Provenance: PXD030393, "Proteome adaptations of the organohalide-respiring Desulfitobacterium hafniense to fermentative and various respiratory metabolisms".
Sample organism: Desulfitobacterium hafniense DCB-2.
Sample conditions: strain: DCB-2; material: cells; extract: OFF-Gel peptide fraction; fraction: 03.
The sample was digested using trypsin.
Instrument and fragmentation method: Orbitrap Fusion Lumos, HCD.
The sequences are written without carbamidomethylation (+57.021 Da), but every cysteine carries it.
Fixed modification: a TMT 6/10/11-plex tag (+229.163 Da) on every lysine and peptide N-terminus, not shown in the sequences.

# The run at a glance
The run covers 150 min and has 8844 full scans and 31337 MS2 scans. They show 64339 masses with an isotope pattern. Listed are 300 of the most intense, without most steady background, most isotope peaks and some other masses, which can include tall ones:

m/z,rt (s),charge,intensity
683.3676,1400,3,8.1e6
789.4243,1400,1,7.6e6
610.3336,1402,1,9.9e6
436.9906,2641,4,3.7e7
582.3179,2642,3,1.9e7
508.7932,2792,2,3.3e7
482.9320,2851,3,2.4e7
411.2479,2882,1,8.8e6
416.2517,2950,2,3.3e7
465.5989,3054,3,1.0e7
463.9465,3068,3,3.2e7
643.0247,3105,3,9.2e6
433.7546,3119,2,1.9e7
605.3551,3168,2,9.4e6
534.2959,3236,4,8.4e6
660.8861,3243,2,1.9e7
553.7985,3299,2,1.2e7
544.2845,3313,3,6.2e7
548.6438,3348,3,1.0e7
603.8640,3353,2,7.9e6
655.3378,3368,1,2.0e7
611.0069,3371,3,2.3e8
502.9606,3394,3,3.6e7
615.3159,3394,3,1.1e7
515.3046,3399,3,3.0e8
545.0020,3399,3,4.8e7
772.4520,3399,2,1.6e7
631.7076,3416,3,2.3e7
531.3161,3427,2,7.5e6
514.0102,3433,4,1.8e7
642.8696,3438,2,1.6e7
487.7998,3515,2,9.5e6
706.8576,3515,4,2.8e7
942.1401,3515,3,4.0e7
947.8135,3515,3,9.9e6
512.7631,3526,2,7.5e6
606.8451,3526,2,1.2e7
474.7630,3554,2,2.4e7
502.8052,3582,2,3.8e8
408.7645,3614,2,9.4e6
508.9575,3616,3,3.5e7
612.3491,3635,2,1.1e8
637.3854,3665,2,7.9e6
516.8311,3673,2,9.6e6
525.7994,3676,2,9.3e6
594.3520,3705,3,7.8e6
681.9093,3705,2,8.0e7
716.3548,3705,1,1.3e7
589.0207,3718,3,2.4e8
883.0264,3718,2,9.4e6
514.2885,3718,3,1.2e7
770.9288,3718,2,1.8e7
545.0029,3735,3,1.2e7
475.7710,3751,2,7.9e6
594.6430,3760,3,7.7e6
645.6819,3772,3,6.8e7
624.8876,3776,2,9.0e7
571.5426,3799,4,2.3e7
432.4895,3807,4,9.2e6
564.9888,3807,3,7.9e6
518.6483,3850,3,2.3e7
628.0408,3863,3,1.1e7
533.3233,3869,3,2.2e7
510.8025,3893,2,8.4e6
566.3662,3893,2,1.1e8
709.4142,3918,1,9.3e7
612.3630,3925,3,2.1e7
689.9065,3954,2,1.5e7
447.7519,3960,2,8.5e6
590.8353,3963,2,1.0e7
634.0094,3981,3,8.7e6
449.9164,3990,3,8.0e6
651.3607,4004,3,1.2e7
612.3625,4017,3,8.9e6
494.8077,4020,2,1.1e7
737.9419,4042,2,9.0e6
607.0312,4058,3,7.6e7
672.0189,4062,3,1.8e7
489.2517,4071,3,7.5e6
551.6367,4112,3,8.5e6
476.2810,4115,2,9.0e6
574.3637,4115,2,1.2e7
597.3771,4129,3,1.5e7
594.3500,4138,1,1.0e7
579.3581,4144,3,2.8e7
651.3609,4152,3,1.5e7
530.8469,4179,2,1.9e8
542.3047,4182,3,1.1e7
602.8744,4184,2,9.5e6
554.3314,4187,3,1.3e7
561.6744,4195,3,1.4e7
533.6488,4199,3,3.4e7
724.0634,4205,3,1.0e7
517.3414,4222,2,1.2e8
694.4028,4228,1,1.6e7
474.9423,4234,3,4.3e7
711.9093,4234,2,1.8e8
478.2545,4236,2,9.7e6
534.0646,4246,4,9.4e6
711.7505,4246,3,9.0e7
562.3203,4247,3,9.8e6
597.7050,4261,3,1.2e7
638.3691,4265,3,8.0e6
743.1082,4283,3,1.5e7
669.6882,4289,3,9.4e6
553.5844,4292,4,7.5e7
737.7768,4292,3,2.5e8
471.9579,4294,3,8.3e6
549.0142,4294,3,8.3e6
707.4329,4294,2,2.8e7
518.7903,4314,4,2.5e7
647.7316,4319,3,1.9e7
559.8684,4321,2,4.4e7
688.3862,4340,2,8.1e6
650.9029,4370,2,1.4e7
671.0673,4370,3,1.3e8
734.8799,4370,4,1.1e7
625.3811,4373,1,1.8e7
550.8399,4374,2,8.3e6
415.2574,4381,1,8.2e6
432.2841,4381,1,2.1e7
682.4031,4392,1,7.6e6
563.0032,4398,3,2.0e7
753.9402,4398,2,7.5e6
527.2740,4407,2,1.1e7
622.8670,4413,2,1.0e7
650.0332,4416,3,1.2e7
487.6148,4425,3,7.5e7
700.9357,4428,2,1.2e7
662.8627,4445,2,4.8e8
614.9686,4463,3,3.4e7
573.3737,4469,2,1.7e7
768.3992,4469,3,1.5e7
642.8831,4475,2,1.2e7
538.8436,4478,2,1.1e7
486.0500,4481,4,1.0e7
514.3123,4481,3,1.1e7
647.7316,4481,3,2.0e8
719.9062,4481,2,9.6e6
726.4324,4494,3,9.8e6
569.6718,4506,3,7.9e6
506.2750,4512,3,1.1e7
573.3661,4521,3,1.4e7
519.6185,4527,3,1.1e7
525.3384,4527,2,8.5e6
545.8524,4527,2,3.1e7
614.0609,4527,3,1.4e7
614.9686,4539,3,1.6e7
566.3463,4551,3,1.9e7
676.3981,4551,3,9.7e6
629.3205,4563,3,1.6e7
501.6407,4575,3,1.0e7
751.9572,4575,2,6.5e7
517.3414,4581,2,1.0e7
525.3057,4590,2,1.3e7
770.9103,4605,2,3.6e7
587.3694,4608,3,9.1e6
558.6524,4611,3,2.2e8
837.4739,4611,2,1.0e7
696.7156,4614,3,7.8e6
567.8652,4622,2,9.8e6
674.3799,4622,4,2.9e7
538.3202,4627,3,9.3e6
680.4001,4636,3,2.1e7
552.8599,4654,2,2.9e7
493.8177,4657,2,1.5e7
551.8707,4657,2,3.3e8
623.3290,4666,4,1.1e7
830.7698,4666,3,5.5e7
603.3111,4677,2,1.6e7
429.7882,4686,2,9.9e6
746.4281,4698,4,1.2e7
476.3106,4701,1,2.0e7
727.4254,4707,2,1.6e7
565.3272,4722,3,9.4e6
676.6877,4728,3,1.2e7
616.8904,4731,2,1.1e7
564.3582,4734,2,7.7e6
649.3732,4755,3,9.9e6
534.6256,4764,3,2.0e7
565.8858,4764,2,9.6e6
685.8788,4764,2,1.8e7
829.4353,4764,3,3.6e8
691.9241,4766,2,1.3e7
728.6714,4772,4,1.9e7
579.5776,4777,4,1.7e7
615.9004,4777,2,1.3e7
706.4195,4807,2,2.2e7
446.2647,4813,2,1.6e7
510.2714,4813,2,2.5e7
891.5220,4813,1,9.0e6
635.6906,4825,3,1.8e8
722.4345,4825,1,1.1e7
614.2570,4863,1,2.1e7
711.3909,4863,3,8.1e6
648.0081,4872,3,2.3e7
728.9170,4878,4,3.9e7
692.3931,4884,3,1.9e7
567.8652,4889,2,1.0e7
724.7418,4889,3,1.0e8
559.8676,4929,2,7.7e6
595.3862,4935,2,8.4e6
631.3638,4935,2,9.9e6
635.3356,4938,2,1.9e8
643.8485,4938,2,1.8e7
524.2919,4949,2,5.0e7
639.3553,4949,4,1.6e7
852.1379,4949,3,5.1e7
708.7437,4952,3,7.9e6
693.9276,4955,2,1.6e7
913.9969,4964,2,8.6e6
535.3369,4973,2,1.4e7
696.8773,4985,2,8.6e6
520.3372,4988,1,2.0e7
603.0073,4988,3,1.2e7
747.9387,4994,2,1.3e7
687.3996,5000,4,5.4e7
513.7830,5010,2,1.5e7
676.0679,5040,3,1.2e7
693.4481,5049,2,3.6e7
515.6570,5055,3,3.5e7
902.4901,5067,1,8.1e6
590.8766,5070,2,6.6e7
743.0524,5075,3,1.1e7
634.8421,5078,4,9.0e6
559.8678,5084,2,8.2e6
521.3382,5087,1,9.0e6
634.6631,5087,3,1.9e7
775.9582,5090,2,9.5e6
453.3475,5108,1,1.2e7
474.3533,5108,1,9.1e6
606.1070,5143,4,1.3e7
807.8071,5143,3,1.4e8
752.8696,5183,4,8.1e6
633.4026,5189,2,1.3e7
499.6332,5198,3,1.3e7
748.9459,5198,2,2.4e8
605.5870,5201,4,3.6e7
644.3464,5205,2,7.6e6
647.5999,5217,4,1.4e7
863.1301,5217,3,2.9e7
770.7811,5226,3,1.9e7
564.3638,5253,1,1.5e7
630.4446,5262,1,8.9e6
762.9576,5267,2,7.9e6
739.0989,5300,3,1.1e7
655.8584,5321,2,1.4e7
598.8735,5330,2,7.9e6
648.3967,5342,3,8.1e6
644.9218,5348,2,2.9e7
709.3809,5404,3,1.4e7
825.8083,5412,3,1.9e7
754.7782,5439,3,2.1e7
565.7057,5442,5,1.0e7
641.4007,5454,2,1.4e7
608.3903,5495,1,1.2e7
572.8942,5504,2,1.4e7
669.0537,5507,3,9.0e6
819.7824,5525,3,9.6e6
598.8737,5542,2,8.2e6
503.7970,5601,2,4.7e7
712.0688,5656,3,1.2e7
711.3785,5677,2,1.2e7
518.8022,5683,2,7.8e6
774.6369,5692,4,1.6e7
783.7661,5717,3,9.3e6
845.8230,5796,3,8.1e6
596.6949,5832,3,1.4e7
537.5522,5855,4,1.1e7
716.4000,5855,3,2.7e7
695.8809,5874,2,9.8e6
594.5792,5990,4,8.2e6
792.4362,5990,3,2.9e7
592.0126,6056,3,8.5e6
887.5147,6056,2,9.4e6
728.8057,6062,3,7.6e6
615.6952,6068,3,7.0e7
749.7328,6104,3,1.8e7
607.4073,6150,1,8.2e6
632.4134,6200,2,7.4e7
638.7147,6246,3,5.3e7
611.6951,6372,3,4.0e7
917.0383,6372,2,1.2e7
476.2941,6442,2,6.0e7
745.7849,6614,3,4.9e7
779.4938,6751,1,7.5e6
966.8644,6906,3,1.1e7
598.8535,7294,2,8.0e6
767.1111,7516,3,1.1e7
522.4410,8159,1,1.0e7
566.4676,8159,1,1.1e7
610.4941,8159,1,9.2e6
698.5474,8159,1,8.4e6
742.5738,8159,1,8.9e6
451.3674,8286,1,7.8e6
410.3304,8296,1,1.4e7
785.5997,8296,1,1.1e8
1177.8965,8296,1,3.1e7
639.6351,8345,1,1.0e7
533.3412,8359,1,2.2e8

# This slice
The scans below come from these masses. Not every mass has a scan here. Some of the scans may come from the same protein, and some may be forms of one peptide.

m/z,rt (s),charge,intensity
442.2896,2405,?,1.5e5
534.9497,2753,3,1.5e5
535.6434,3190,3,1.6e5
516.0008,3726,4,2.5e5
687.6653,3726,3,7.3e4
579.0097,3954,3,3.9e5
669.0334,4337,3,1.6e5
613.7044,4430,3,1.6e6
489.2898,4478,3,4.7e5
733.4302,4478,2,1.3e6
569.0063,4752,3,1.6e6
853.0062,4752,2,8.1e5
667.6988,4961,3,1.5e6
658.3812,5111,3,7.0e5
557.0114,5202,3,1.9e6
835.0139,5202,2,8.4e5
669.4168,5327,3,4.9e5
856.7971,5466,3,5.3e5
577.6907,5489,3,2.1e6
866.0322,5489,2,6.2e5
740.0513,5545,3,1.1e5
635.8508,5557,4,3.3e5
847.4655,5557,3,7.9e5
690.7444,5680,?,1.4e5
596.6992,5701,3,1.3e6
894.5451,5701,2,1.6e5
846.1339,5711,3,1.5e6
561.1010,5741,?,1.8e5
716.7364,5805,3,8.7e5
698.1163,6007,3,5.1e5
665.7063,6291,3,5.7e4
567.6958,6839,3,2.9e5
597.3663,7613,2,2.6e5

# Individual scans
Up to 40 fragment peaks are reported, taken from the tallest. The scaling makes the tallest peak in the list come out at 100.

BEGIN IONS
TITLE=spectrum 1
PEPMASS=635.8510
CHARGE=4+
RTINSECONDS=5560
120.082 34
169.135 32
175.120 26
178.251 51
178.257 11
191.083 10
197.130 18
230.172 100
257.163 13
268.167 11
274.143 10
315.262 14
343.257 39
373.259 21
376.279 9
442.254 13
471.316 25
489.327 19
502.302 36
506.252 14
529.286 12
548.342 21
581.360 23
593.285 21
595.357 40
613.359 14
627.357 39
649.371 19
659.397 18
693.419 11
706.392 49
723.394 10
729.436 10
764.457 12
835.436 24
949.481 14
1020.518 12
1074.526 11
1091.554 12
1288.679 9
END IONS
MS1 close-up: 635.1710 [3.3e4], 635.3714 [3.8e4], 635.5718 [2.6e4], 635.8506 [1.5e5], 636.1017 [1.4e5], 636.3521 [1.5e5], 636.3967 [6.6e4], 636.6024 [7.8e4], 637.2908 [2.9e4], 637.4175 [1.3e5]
Match: M(+15.99)ESIW(+3.99)KPVAANEGFEVVR - strong, 90%
Source protein: Swt1-like HEPN domain-containing protein (Dhaf_0639, B8FV58)
Assigned peaks: 120.082 immonium F, 175.120 y1, 230.172 whole tag, 257.163 y2-NH3, 268.167 int(PVA), 373.259 y3, 442.254 b2-CH4SO, 502.302 y4, 506.252 b2, 529.286 b3-CH4SO, 593.285 b3, 627.357 b6²⁺, 649.371 y5, 706.392 y6, 835.436 y7, 949.481 y8, 1020.518 y9, 1074.526 y10-NH3, 1091.554 y10

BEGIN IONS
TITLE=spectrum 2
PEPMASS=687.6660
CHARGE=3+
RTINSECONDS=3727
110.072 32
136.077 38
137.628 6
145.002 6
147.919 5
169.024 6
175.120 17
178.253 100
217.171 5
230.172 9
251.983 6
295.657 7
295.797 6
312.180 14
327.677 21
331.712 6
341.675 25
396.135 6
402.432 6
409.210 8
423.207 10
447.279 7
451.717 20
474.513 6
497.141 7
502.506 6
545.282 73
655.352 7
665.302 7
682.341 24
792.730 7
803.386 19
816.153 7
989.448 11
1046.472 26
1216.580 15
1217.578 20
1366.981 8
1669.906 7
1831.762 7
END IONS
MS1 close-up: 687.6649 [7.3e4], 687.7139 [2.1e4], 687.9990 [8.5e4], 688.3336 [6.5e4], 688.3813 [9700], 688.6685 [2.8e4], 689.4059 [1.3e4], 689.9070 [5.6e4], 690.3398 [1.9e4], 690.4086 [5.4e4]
Match: AEDHYGLGGESFQEHR - very strong, 99%
Source protein: Methyltransferase type 11 domain-containing protein (Dhaf_0890, B8FX67)
Assigned peaks: 110.072 immonium H, 136.077 immonium Y, 175.120 y1, 230.172 whole tag, 312.180 y2, 341.675 b4²⁺, 423.207 b5²⁺, 451.717 b6²⁺, 545.282 b3, 682.341 b4, 803.386 y6, 989.448 y8, 1046.472 y9, 1216.580 y11, 1217.578 y11 13C

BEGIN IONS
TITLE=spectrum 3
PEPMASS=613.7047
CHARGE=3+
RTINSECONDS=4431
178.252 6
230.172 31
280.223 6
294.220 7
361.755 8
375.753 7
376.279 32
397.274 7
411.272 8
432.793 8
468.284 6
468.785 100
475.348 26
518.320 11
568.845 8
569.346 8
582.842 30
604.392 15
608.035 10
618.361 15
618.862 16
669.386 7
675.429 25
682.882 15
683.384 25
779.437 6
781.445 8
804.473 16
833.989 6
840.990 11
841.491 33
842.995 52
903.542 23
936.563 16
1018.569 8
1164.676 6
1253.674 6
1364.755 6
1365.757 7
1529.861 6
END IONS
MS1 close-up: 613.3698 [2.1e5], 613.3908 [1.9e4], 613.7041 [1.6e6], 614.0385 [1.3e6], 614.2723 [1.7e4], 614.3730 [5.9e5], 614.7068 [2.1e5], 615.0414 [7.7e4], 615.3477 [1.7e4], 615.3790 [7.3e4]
Match: KYADVEAEVK - very strong, 99%
Source protein: Formiminotransferase-cyclodeaminase (Dhaf_0556, B8FUX7)
Assigned peaks: 230.172 whole tag, 294.220 b1²⁺, 375.753 b2²⁺, 376.279 y1, 411.272 b3²⁺, 468.785 b4²⁺, 475.348 y2, 518.320 b5²⁺, 582.842 b6²⁺, 604.392 y3, 618.361 b7²⁺, 618.862 b7²⁺ 13C, 675.429 y4, 682.882 b8²⁺, 683.384 b8²⁺ 13C, 804.473 y5, 903.542 y6, 936.563 b4, 1018.569 y7, 1164.676 b6, 1364.755 b8, 1365.757 b8 13C

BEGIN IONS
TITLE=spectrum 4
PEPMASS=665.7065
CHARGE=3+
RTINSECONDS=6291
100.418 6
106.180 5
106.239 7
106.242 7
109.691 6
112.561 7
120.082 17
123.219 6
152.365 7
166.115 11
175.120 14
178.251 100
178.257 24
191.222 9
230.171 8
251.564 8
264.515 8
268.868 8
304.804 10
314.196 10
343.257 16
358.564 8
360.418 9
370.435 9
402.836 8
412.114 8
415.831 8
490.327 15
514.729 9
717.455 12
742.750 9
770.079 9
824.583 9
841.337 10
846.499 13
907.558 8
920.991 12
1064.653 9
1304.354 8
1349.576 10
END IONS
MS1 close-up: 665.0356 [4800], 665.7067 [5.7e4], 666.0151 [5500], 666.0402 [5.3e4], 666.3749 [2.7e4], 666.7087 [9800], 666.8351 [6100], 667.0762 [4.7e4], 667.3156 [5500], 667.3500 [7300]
Match: LFLNELSFQEVDRR - strong, 90%
Source protein: 2-succinylbenzoate--CoA ligase (menE, B8FTZ1)
Assigned peaks: 120.082 immonium F, 166.115 y2²⁺, 175.120 y1, 230.171 whole tag, 314.196 y2-NH3, 343.257 b1, 490.327 b2, 717.455 b4, 846.499 b5

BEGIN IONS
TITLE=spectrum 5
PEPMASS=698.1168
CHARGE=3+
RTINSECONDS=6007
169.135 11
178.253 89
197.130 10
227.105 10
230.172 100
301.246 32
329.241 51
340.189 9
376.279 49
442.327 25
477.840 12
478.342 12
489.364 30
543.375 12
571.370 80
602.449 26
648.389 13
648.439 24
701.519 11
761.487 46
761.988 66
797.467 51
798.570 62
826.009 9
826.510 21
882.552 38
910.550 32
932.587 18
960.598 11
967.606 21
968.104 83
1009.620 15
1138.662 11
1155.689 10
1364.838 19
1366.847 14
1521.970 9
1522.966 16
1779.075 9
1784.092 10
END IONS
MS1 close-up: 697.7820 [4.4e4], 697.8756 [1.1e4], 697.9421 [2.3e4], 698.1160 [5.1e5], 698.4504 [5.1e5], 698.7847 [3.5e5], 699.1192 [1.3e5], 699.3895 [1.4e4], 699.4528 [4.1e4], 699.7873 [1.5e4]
Match: VLEPELVERPVIIK - very strong, 99%
Source protein: Cell divisionFtsK/SpoIIIE (Dhaf_3131, B8G093)
Assigned peaks: 169.135 int(PV-CO), 197.130 int(PV), 227.105 int(EP), 230.172 whole tag, 301.246 a1, 329.241 b1, 340.189 int(LEP), 376.279 y1, 442.327 b2, 477.840 y6²⁺, 478.342 y6²⁺ 13C, 489.364 y2, 543.375 a3, 571.370 b3, 602.449 y3, 648.439 y9²⁺, 701.519 y4, 761.487 y11²⁺, 761.988 y11²⁺ 13C, 797.467 b5, 798.570 y5, 826.009 y12²⁺, 882.552 y13²⁺, 910.550 b6, 1009.620 b7, 1138.662 b8, 1521.970 y11, 1522.966 y11 13C

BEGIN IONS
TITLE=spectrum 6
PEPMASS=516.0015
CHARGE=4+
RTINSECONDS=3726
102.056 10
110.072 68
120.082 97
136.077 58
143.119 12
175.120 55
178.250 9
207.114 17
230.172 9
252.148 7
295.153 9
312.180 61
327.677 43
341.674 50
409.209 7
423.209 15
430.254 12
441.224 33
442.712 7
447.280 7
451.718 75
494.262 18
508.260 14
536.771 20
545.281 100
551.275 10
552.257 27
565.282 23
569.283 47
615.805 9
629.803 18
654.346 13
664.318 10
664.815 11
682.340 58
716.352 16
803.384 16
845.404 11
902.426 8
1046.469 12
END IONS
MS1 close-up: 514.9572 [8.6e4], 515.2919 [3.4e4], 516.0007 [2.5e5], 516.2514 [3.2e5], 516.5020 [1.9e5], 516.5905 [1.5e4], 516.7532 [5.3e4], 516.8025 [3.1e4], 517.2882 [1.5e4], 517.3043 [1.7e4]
Same neutral mass as scan 2, at another charge and at about the same time. Recurring here: that scan's b4, b4²⁺, b5²⁺, b6²⁺, y1, y2, y6 and y9.
Match: AEDHYGLGGESFQEHR - very strong, 99%
Source protein: Methyltransferase type 11 domain-containing protein (Dhaf_0890, B8FX67)
Assigned peaks: 102.056 immonium E, 110.072 immonium H, 120.082 immonium F, 136.077 immonium Y, 175.120 y1, 230.172 whole tag, 295.153 y2-NH3, 312.180 y2, 341.674 b4²⁺, 423.209 b5²⁺, 430.254 b2, 441.224 y3, 442.712 b6-H2O²⁺, 451.718 b6²⁺, 508.260 b7²⁺, 536.771 b8²⁺, 545.281 b3, 551.275 y4-H2O, 552.257 y4-NH3, 565.282 b9²⁺, 569.283 y4, 629.803 b10²⁺, 654.346 a4, 682.340 b4, 716.352 y5, 803.384 y6, 845.404 b5, 902.426 b6, 1046.469 y9

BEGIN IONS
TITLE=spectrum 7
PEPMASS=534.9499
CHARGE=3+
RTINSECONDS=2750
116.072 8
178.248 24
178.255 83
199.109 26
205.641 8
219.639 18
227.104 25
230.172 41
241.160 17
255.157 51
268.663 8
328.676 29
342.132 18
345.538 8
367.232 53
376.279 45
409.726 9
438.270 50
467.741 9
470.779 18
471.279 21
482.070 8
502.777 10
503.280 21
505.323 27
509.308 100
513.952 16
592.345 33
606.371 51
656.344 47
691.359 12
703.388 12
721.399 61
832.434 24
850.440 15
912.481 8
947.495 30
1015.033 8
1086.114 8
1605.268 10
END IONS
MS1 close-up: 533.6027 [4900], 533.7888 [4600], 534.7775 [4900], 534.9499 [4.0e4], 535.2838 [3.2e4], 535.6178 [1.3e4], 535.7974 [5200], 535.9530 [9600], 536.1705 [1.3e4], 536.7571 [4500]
Match: HAAM(+15.99)PEDTEK - very strong, 99%
Source protein: Putative sigma54 specific transcriptional regulator (Dhaf_4873, B8G0D1)
Assigned peaks: 199.109 int(PE-CO), 219.639 b2²⁺, 227.104 int(PE), 230.172 whole tag, 255.157 b3²⁺, 328.676 b4²⁺, 342.132 int(PED), 367.232 b1, 376.279 y1, 438.270 b2, 505.323 y2, 509.308 b3, 592.345 b4-CH4SO, 606.371 y3, 656.344 b4, 703.388 y4-H2O, 721.399 y4, 832.434 y5-H2O, 850.440 y5, 947.495 y6

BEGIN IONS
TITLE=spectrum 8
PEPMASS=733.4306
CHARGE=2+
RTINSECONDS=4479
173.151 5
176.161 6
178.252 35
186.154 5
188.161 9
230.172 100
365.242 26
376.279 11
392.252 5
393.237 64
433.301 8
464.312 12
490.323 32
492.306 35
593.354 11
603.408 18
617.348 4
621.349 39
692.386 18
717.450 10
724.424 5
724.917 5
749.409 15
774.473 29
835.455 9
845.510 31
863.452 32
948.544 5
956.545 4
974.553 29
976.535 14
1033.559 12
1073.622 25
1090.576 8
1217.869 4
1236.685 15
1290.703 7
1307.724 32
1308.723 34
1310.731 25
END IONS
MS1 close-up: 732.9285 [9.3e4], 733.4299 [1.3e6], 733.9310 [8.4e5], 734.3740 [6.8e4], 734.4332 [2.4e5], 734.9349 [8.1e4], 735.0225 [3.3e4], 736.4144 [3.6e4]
Match: YVEAGNLGGK - very strong, 99%
Source protein: Putative K(+)-stimulated pyrophosphate-energized sodium pump (hppA, B8FXV7)
Assigned peaks: 230.172 whole tag, 365.242 a1, 376.279 y1, 393.237 b1, 433.301 y2, 464.312 a2, 490.323 y3, 492.306 b2, 593.354 a3, 603.408 y4, 621.349 b3, 692.386 b4, 717.450 y5, 724.424 p-H2O²⁺, 724.917 p-NH3²⁺, 749.409 b5, 774.473 y6, 835.455 a6, 845.510 y7, 863.452 b6, 948.544 a7, 956.545 y8-H2O, 974.553 y8, 976.535 b7, 1033.559 b8, 1073.622 y9, 1090.576 b9

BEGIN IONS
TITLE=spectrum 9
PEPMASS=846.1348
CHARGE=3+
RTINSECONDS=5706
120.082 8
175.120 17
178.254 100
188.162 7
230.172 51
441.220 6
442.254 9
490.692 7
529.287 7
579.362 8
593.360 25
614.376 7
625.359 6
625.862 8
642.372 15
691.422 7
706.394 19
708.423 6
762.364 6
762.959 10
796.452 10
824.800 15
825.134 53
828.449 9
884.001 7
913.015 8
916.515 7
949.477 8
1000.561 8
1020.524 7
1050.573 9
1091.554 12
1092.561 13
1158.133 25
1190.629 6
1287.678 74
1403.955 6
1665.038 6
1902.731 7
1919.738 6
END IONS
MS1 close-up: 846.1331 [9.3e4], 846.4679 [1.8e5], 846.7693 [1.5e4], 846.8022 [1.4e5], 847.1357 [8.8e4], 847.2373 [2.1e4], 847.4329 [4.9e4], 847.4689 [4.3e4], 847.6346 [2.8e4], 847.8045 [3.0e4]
Relative to scan 1, the neutral mass is about 3.99 Da lighter. Recurring here: scan 1's y1, y6, y8, y9 and y10. Shifted by that mass, divided by the ion's charge: scan 1's b6²⁺ to 625.359.
Match: M(+15.99)ESIWKPVAANEGFEVVR - strong, 90%
Source protein: Swt1-like HEPN domain-containing protein (Dhaf_0639, B8FV58)
Assigned peaks: 120.082 immonium F, 175.120 y1, 230.172 whole tag, 442.254 b2-CH4SO, 529.287 b3-CH4SO, 625.359 b6²⁺, 625.862 b6²⁺ 13C, 642.372 b4-CH4SO, 706.394 y6, 824.800 p-CH4SO³⁺, 828.449 b5-CH4SO, 949.477 y8, 1020.524 y9, 1091.554 y10, 1092.561 y10 13C, 1190.629 y11, 1287.678 y12

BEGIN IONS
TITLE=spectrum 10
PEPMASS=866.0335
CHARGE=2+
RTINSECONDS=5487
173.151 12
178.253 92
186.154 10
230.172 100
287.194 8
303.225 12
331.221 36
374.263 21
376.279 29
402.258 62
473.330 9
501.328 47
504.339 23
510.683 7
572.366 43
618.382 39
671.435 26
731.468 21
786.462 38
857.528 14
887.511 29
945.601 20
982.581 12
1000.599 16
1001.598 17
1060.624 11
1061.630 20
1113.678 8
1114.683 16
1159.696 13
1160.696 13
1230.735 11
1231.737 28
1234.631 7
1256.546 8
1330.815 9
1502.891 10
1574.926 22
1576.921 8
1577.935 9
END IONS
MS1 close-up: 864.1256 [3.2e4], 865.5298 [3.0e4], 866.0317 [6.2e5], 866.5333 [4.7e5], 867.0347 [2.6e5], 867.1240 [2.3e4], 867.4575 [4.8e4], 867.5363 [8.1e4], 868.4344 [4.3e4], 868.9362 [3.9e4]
Match: TAVAVDTIINQK - very strong, 99%
Source protein: ATP synthase subunit alpha (atpA, B8FZ36)
Assigned peaks: 230.172 whole tag, 303.225 a1, 331.221 b1, 374.263 a2, 376.279 y1, 402.258 b2, 473.330 a3, 501.328 b3, 504.339 y2, 572.366 b4, 618.382 y3, 671.435 b5, 731.468 y4, 786.462 b6, 887.511 b7, 945.601 y6, 982.581 b8-H2O, 1000.599 b8, 1001.598 b8 13C, 1060.624 y7, 1113.678 b9, 1159.696 y8, 1160.696 y8 13C, 1230.735 y9

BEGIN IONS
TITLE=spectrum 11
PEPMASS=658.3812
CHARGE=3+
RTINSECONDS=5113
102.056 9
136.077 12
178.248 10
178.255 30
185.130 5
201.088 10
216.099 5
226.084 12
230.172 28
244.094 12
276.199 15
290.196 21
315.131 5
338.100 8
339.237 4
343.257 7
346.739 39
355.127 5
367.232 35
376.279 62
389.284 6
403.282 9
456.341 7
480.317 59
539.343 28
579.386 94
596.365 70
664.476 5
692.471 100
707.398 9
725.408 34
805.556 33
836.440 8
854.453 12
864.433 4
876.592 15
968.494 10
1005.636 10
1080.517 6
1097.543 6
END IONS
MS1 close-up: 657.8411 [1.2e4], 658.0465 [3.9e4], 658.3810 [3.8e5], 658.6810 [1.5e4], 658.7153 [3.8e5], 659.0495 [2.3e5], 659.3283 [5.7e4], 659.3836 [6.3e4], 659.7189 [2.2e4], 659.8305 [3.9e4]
Match: HLVLLAENEEGYK - very strong, 99%
Source protein: DNA polymerase III subunit alpha (Dhaf_2410, B8FTK4)
Assigned peaks: 102.056 immonium E, 136.077 immonium Y, 185.130 int(LA), 201.088 int(AE), 216.099 int(EN-CO), 226.084 int(EN-H2O), 230.172 whole tag, 244.094 int(EN), 290.196 b3²⁺, 315.131 int(AEN), 339.237 a1, 346.739 b4²⁺, 367.232 b1, 376.279 y1, 403.282 b5²⁺, 480.317 b2, 539.343 y2, 579.386 b3, 596.365 y3, 664.476 a4, 692.471 b4, 707.398 y4-H2O, 725.408 y4, 805.556 b5, 836.440 y5-H2O, 854.453 y5, 876.592 b6, 968.494 y6, 1005.636 b7, 1080.517 y7-NH3, 1097.543 y7

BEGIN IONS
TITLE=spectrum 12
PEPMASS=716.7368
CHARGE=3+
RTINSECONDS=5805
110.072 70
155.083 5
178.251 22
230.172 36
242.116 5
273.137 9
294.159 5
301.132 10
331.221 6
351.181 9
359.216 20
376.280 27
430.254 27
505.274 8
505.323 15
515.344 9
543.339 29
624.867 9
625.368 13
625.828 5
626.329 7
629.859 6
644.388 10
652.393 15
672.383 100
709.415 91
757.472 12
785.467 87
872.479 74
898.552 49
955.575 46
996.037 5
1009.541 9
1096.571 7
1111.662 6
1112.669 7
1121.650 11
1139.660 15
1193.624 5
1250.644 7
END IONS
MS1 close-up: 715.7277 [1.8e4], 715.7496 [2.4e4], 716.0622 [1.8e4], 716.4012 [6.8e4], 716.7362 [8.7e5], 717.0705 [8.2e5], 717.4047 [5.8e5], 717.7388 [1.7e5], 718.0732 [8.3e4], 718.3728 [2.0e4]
Match: EAIELLGPSHYGFEK - very strong, 99%
Source protein: DUF917 domain-containing protein (Dhaf_2201, B8FSM4)
Assigned peaks: 110.072 immonium H, 155.083 int(GP), 230.172 whole tag, 242.116 int(GPS), 273.137 int(HY-CO), 301.132 int(HY), 331.221 a1, 359.216 b1, 376.280 y1, 430.254 b2, 505.274 y6²⁺, 505.323 y2, 515.344 a3, 543.339 b3, 625.828 y9²⁺, 626.329 y9²⁺ 13C, 629.859 b10-H2O²⁺, 644.388 a4, 652.393 y3, 672.383 b4, 709.415 y4, 757.472 a5, 785.467 b5, 872.479 y5, 898.552 b6, 955.575 b7, 1009.541 y6, 1096.571 y7, 1111.662 a9, 1112.669 a9 13C, 1121.650 b9-H2O, 1139.660 b9, 1193.624 y8, 1250.644 y9

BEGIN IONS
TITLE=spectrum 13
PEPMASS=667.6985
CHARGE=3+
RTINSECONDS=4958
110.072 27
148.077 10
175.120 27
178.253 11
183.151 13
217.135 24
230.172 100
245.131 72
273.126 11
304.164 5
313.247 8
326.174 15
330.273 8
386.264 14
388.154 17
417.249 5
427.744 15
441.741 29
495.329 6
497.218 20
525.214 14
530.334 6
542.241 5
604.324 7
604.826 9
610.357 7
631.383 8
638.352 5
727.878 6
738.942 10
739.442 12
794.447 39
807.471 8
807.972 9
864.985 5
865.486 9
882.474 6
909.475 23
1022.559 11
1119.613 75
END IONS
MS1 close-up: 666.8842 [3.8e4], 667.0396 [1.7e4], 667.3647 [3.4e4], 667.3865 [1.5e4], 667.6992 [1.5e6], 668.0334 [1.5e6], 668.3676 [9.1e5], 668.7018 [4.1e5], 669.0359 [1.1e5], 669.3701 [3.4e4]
Match: unknown

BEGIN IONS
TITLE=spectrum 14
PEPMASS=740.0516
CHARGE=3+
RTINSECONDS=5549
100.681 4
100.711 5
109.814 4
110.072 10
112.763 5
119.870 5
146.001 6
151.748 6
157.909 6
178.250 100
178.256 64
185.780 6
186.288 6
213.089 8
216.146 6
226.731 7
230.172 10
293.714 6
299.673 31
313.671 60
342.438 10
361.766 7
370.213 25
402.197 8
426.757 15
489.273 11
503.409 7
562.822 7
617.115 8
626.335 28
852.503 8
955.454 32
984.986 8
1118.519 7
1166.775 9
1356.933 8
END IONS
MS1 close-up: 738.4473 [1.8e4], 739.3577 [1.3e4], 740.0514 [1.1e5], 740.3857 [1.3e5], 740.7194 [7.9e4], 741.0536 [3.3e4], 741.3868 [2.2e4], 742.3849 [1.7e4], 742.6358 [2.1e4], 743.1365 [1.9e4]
Match: CVHLLLAYPDVEQEM(+15.99)R - strong, 90%
Source protein: AAA ATPase central domain protein (Dhaf_2759, B8FWH2)
Assigned peaks: 110.072 immonium H, 230.172 whole tag, 313.671 b3²⁺, 370.213 b4²⁺, 426.757 b5²⁺, 489.273 b2, 626.335 b3, 852.503 b5, 955.454 y8-CH4SO, 1118.519 y9-CH4SO

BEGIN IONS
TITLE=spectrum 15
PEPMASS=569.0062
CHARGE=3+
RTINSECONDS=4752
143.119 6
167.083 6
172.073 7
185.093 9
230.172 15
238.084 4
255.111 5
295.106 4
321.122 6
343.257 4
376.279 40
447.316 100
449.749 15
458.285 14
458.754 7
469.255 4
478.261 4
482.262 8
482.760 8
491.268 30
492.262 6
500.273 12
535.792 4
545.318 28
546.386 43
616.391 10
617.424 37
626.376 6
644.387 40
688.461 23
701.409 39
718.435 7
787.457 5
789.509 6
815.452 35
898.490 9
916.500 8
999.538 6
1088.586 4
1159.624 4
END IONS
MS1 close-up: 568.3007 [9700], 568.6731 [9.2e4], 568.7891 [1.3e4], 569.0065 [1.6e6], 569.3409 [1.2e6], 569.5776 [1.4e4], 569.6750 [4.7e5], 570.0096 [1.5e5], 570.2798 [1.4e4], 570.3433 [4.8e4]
Match: LDSVGNTTAAVAK - very strong, 99%
Source protein: Putative K(+)-stimulated pyrophosphate-energized sodium pump (hppA, B8FXV7)
Assigned peaks: 172.073 int(GN), 230.172 whole tag, 343.257 b1, 376.279 y1, 447.316 y2, 458.285 b2, 545.318 b3, 546.386 y3, 616.391 a4, 617.424 y4, 626.376 b4-H2O, 644.387 b4, 688.461 y5, 701.409 b5, 787.457 a6, 789.509 y6, 815.452 b6, 898.490 b7-H2O, 916.500 b7, 999.538 b8-H2O, 1088.586 b9, 1159.624 b10

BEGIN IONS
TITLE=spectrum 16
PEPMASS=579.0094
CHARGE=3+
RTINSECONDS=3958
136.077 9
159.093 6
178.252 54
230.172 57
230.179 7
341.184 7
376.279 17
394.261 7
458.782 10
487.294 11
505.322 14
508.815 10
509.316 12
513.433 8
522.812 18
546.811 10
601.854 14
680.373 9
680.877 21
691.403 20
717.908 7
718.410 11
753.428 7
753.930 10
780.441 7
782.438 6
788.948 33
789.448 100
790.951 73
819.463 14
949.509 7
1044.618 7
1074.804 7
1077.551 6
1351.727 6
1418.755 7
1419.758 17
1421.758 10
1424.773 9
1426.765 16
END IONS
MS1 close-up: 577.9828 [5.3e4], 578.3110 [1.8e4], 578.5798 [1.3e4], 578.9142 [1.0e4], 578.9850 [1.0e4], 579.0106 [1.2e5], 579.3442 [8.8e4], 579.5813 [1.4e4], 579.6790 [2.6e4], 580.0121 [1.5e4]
Match: AKEEGAWEK - very strong, 99%
Source protein: Addiction module antitoxin, RelB/DinJ family (Dhaf_0577, B8FUZ7)
Assigned peaks: 159.093 immonium W, 230.172 whole tag, 376.279 y1, 394.261 b3²⁺, 458.782 b4²⁺, 487.294 b5²⁺, 505.322 y2, 522.812 b6²⁺, 680.373 b8²⁺, 691.403 y3, 717.908 y8²⁺, 718.410 y8²⁺ 13C, 819.463 y5, 1044.618 b6, 1077.551 y7

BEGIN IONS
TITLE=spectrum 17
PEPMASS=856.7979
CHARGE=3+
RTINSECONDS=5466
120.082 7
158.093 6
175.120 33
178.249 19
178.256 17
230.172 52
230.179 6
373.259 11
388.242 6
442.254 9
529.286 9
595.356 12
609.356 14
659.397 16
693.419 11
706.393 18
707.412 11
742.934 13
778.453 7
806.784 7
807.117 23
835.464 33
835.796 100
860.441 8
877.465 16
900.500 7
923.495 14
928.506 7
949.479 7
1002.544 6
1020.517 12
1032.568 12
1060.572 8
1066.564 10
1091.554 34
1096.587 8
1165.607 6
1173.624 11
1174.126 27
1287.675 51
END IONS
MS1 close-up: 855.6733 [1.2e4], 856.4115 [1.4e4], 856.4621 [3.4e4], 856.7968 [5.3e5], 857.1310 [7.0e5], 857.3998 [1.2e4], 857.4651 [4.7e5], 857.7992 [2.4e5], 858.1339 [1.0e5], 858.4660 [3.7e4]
Match: M(+15.99)ESIW(+31.99)KPVAANEGFEVVR - very weak, 35%
Source protein: Swt1-like HEPN domain-containing protein (Dhaf_0639, B8FV58), if the peptide is right
Assigned peaks: 120.082 immonium F, 158.093 y1-NH3, 175.120 y1, 230.172 whole tag, 373.259 y3, 442.254 b2-CH4SO, 529.286 b3-CH4SO, 706.393 y6, 835.464 p-CH4SO³⁺, 860.441 b5-CH4SO, 949.479 y8, 1020.517 y9, 1091.554 y10, 1096.587 y17²⁺, 1287.675 y12

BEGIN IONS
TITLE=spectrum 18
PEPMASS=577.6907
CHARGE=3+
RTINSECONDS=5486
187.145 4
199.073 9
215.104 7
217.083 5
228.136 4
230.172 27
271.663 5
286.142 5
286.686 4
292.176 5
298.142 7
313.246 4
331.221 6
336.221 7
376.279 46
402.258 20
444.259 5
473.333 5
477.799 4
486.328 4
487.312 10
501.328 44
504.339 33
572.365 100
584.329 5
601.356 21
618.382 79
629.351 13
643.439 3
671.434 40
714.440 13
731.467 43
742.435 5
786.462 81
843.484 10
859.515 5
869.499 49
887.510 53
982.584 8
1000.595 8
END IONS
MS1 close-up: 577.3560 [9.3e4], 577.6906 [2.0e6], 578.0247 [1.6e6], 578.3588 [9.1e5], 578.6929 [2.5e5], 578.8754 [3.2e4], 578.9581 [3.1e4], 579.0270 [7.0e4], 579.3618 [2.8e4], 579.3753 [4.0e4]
The same neutral mass as scan 10, in a different charge state and at about the same time. The peaks in common include scan 10's b5, b6, b7, b8, y1, y2, y3 and y4.
Match: TAVAVDTIINQK - very strong, 99%
Source protein: ATP synthase subunit alpha (atpA, B8FZ36)
Assigned peaks: 199.073 int(DT-H2O), 215.104 int(VD), 217.083 int(DT), 228.136 int(IN), 230.172 whole tag, 286.142 int(AVD), 331.221 b1, 376.279 y1, 402.258 b2, 473.333 a3, 486.328 y2-H2O, 487.312 y2-NH3, 501.328 b3, 504.339 y2, 572.365 b4, 601.356 y3-NH3, 618.382 y3, 643.439 a5, 671.434 b5, 714.440 y4-NH3, 731.467 y4, 786.462 b6, 859.515 a7, 869.499 b7-H2O, 887.510 b7, 982.584 b8-H2O, 1000.595 b8

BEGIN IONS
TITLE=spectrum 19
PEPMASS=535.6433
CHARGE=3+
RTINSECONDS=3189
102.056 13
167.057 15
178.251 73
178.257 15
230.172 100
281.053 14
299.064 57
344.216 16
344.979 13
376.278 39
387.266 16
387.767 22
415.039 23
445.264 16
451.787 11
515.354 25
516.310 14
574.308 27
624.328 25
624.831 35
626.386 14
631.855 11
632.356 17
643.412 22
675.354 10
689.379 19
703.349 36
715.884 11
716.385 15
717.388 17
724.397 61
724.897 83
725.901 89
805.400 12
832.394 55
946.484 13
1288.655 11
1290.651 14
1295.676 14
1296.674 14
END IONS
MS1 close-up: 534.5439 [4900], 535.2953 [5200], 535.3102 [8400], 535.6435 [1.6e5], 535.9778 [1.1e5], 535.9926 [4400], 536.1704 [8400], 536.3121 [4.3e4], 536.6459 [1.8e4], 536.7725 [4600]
Match: NTEEEIQRK - very strong, 99%
Source protein: Formiminotransferase-cyclodeaminase (Dhaf_0556, B8FUX7)
Assigned peaks: 102.056 immonium E, 230.172 whole tag, 344.216 b1, 376.278 y1, 387.266 y4²⁺, 445.264 b2, 451.787 y5²⁺, 515.354 y2-NH3, 516.310 y6²⁺, 574.308 b3, 643.412 y3-NH3, 675.354 a4, 703.349 b4, 832.394 b5

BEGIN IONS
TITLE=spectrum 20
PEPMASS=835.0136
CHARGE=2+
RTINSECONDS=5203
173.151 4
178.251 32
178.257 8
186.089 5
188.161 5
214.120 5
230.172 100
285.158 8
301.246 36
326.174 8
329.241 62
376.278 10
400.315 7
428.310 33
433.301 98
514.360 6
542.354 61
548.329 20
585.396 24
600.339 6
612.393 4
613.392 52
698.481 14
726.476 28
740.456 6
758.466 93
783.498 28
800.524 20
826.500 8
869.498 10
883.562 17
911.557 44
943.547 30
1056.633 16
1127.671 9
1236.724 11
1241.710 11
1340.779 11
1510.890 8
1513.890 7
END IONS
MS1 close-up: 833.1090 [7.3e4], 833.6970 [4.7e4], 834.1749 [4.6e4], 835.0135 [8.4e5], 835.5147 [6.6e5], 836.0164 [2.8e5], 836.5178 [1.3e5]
Match: VVNALGQPIDGK - very strong, 99%
Source protein: ATP synthase subunit alpha (atpA, B8FZ36)
Assigned peaks: 186.089 int(NA), 214.120 int(VN), 230.172 whole tag, 285.158 int(VNA), 301.246 a1, 326.174 int(PID), 329.241 b1, 376.278 y1, 400.315 a2, 428.310 b2, 433.301 y2, 514.360 a3, 542.354 b3, 548.329 y3, 585.396 a4, 613.392 b4, 698.481 a5, 726.476 b5, 740.456 y5-H2O, 758.466 y5, 783.498 b6, 826.500 p-NH3²⁺, 869.498 y6-NH3, 883.562 a7, 911.557 b7, 943.547 y7, 1056.633 y8, 1127.671 y9, 1236.724 b10, 1241.710 y10, 1340.779 y11

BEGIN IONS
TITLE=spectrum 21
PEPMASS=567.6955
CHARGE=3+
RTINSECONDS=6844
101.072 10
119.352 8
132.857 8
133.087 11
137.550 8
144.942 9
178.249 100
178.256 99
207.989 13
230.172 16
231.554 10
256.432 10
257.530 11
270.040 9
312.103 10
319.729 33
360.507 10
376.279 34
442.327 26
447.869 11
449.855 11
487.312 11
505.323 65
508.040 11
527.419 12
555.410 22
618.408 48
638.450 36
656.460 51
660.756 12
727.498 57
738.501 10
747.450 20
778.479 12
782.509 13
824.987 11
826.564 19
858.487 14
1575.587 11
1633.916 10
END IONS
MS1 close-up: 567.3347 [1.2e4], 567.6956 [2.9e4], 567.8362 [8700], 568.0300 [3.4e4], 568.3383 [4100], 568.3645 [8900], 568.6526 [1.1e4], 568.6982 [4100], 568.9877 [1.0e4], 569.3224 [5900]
Match: VLITAVQELEK - very strong, 99%
Source protein: DUF917 domain-containing protein (Dhaf_2201, B8FSM4)
Assigned peaks: 101.072 immonium Q, 230.172 whole tag, 376.279 y1, 442.327 b2, 487.312 y2-H2O, 505.323 y2, 527.419 a3, 555.410 b3, 618.408 y3, 638.450 b4-H2O, 656.460 b4, 727.498 b5, 747.450 y4, 826.564 b6, 858.487 y5-NH3

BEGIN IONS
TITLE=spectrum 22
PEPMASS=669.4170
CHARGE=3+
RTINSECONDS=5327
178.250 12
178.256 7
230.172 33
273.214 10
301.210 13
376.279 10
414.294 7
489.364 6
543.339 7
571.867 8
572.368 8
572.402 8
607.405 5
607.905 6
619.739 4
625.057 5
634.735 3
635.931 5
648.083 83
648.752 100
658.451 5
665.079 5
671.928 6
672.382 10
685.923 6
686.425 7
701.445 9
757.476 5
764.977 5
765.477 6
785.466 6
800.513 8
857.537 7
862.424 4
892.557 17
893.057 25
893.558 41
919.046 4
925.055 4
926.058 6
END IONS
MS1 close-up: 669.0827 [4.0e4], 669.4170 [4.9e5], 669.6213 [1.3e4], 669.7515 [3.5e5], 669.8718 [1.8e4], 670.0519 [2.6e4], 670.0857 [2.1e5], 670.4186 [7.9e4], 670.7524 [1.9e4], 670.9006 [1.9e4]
Match: AIEEIKVEM(+15.99)LK - very strong, 99%
Source protein: MazG-like family (Dhaf_4933, B8G0J1)
Assigned peaks: 230.172 whole tag, 273.214 a1, 301.210 b1, 376.279 y1, 414.294 b2, 489.364 y2, 543.339 b3, 571.867 b6²⁺, 572.368 b6²⁺ 13C, 572.402 y3-CH4SO, 648.083 p-CH4SO³⁺, 672.382 b4, 685.923 b8²⁺, 686.425 b8²⁺ 13C, 701.445 y4-CH4SO, 757.476 a5, 785.466 b5, 800.513 y5-CH4SO

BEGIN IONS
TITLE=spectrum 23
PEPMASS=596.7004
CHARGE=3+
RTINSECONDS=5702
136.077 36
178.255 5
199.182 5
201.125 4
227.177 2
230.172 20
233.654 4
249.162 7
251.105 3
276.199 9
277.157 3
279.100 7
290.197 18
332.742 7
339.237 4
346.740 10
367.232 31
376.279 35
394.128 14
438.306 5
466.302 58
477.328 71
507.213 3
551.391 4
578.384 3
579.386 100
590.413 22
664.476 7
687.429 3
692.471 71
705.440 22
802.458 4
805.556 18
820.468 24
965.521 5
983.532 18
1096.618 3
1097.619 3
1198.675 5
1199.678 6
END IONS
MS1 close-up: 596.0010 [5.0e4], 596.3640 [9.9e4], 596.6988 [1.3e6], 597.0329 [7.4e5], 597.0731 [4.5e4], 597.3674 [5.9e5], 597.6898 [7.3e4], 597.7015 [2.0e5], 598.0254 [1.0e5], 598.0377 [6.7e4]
Match: HVLIIYDDLTK - very strong, 99%
Source protein: ATP synthase subunit alpha (atpA, B8FZ36)
Assigned peaks: 136.077 immonium Y, 199.182 int(LI-CO), 227.177 int(LI), 230.172 whole tag, 233.654 b2²⁺, 249.162 int(IY-CO), 251.105 int(YD-CO), 277.157 int(IY), 279.100 int(YD), 290.197 b3²⁺, 339.237 a1, 346.740 b4²⁺, 367.232 b1, 376.279 y1, 394.128 int(YDD), 438.306 a2, 466.302 b2, 477.328 y2, 507.213 int(IYDD), 551.391 a3, 579.386 b3, 590.413 y3, 664.476 a4, 687.429 y4-H2O, 692.471 b4, 705.440 y4, 802.458 y5-H2O, 805.556 b5, 820.468 y5, 965.521 y6-H2O, 983.532 y6, 1096.618 y7, 1097.619 y7 13C, 1198.675 b8, 1199.678 b8 13C

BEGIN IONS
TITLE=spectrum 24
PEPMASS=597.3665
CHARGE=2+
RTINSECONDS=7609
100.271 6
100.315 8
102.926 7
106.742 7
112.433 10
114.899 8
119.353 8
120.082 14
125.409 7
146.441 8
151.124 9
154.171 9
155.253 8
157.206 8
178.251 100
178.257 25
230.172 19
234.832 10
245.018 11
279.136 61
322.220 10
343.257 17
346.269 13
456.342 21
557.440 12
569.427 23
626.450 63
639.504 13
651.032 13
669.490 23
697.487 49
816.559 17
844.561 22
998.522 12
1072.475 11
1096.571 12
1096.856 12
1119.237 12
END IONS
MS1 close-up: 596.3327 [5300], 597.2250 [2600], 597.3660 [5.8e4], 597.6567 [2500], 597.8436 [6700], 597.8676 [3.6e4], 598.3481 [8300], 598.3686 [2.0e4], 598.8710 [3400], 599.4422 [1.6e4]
Match: ILLGAFAPY - very strong, 99%
Source protein: Swt1-like HEPN domain-containing protein (Dhaf_0639, B8FV58)
Assigned peaks: 120.082 immonium F, 230.172 whole tag, 279.136 y2, 343.257 b1, 456.342 b2, 569.427 b3, 626.450 b4, 669.490 a5, 697.487 b5, 816.559 a6, 844.561 b6

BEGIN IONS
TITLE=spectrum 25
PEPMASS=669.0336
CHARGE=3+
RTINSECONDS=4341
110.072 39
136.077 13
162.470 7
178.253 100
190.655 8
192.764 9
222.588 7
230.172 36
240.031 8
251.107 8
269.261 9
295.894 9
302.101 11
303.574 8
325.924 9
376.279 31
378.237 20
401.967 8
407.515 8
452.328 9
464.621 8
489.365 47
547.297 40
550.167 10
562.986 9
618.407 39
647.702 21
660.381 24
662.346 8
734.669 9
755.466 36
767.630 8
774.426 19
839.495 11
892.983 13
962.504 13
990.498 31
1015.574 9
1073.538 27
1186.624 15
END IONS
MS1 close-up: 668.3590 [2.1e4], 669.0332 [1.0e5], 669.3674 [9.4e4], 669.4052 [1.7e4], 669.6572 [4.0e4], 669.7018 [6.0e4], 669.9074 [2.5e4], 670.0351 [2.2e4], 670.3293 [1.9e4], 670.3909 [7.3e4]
Match: STEINSEM(+15.99)IHELK - very strong, 99%
Source protein: Aliphatic sulfonates family ABC transporter, periplsmic ligand-binding protein (Dhaf_3641, B8FQX1)
Assigned peaks: 110.072 immonium H, 230.172 whole tag, 376.279 y1, 378.237 y4²⁺, 489.365 y2, 547.297 b3, 618.407 y3, 647.702 p-CH4SO³⁺, 660.381 b4, 755.466 y4, 774.426 b5, 962.504 a7, 990.498 b7, 1073.538 b8-CH4SO, 1186.624 b9-CH4SO

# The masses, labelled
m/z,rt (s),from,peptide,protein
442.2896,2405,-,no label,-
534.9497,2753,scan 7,HAAM(+15.99)PEDTEK,Putative sigma54 specific transcriptional regulator (B8G0D1)
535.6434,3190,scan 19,NTEEEIQRK,Formiminotransferase-cyclodeaminase (B8FUX7)
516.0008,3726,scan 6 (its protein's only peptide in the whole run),AEDHYGLGGESFQEHR,Methyltransferase type 11 domain-containing protein (B8FX67) (rests on one peptide)
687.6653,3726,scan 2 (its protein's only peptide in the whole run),AEDHYGLGGESFQEHR,Methyltransferase type 11 domain-containing protein (B8FX67) (rests on one peptide)
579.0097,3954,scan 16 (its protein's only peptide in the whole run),AKEEGAWEK,"Addiction module antitoxin, RelB/DinJ family (B8FUZ7) (rests on one peptide)"
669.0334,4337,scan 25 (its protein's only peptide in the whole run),STEINSEM(+15.99)IHELK,"Aliphatic sulfonates family ABC transporter, periplsmic ligand-binding protein (B8FQX1) (rests on one peptide)"
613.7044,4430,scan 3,KYADVEAEVK,Formiminotransferase-cyclodeaminase (B8FUX7)
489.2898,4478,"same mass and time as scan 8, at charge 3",YVEAGNLGGK,hppA
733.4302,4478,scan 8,YVEAGNLGGK,hppA
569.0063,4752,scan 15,LDSVGNTTAAVAK,hppA
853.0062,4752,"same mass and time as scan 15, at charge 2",LDSVGNTTAAVAK,hppA
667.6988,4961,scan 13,no label,-
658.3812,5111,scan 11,HLVLLAENEEGYK,DNA polymerase III subunit alpha (B8FTK4)
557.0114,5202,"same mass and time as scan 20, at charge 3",VVNALGQPIDGK,atpA
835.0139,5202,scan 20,VVNALGQPIDGK,atpA
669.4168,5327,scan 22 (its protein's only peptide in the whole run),AIEEIKVEM(+15.99)LK,MazG-like family (B8G0J1) (rests on one peptide)
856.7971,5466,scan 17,M(+15.99)ESIW(+31.99)KPVAANEGFEVVR (only a guess),"Swt1-like HEPN domain-containing protein (B8FV58), if the peptide is right"
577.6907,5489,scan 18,TAVAVDTIINQK,atpA
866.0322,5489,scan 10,TAVAVDTIINQK,atpA
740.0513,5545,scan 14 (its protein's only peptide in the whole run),CVHLLLAYPDVEQEM(+15.99)R,AAA ATPase central domain protein (B8FWH2) (rests on one peptide)
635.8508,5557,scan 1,M(+15.99)ESIW(+3.99)KPVAANEGFEVVR,Swt1-like HEPN domain-containing protein (B8FV58)
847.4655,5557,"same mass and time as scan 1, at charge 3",M(+15.99)ESIW(+3.99)KPVAANEGFEVVR,Swt1-like HEPN domain-containing protein (B8FV58)
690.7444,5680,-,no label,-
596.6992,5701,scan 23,HVLIIYDDLTK,atpA
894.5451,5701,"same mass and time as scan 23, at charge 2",HVLIIYDDLTK,atpA
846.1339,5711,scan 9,M(+15.99)ESIWKPVAANEGFEVVR,Swt1-like HEPN domain-containing protein (B8FV58)
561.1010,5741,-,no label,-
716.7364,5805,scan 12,EAIELLGPSHYGFEK,DUF917 domain-containing protein (B8FSM4)
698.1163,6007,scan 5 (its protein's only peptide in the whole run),VLEPELVERPVIIK,Cell divisionFtsK/SpoIIIE (B8G093) (rests on one peptide)
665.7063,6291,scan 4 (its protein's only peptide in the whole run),LFLNELSFQEVDRR,menE (rests on one peptide)
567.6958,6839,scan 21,VLITAVQELEK,DUF917 domain-containing protein (B8FSM4)
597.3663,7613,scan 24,ILLGAFAPY,Swt1-like HEPN domain-containing protein (B8FV58)

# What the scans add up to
- Scans 1, 9 and 24: 2 peptides of Swt1-like HEPN domain-containing protein (Dhaf_0639, B8FV58). These scans cover residues 14-22 and 458-475 of its 1137 residues. Scan 17 may belong here too.
- Scans 3 and 19: 2 peptides of Formiminotransferase-cyclodeaminase (Dhaf_0556, B8FUX7). These scans cover residues 49-58 and 94-102 of its 212 residues.
- Scans 8 and 15: 2 peptides of Putative K(+)-stimulated pyrophosphate-energized sodium pump (hppA, B8FXV7). These scans cover residues 450-462 and 617-626 of its 671 residues.
- Scans 10, 18, 20 and 23: 3 peptides of ATP synthase subunit alpha (atpA, B8FZ36). These scans cover residues 107-118, 176-187 and 255-265 of its 502 residues.
- Scans 12 and 21: 2 peptides of DUF917 domain-containing protein (Dhaf_2201, B8FSM4). These scans cover residues 92-102 and 348-362 of its 372 residues.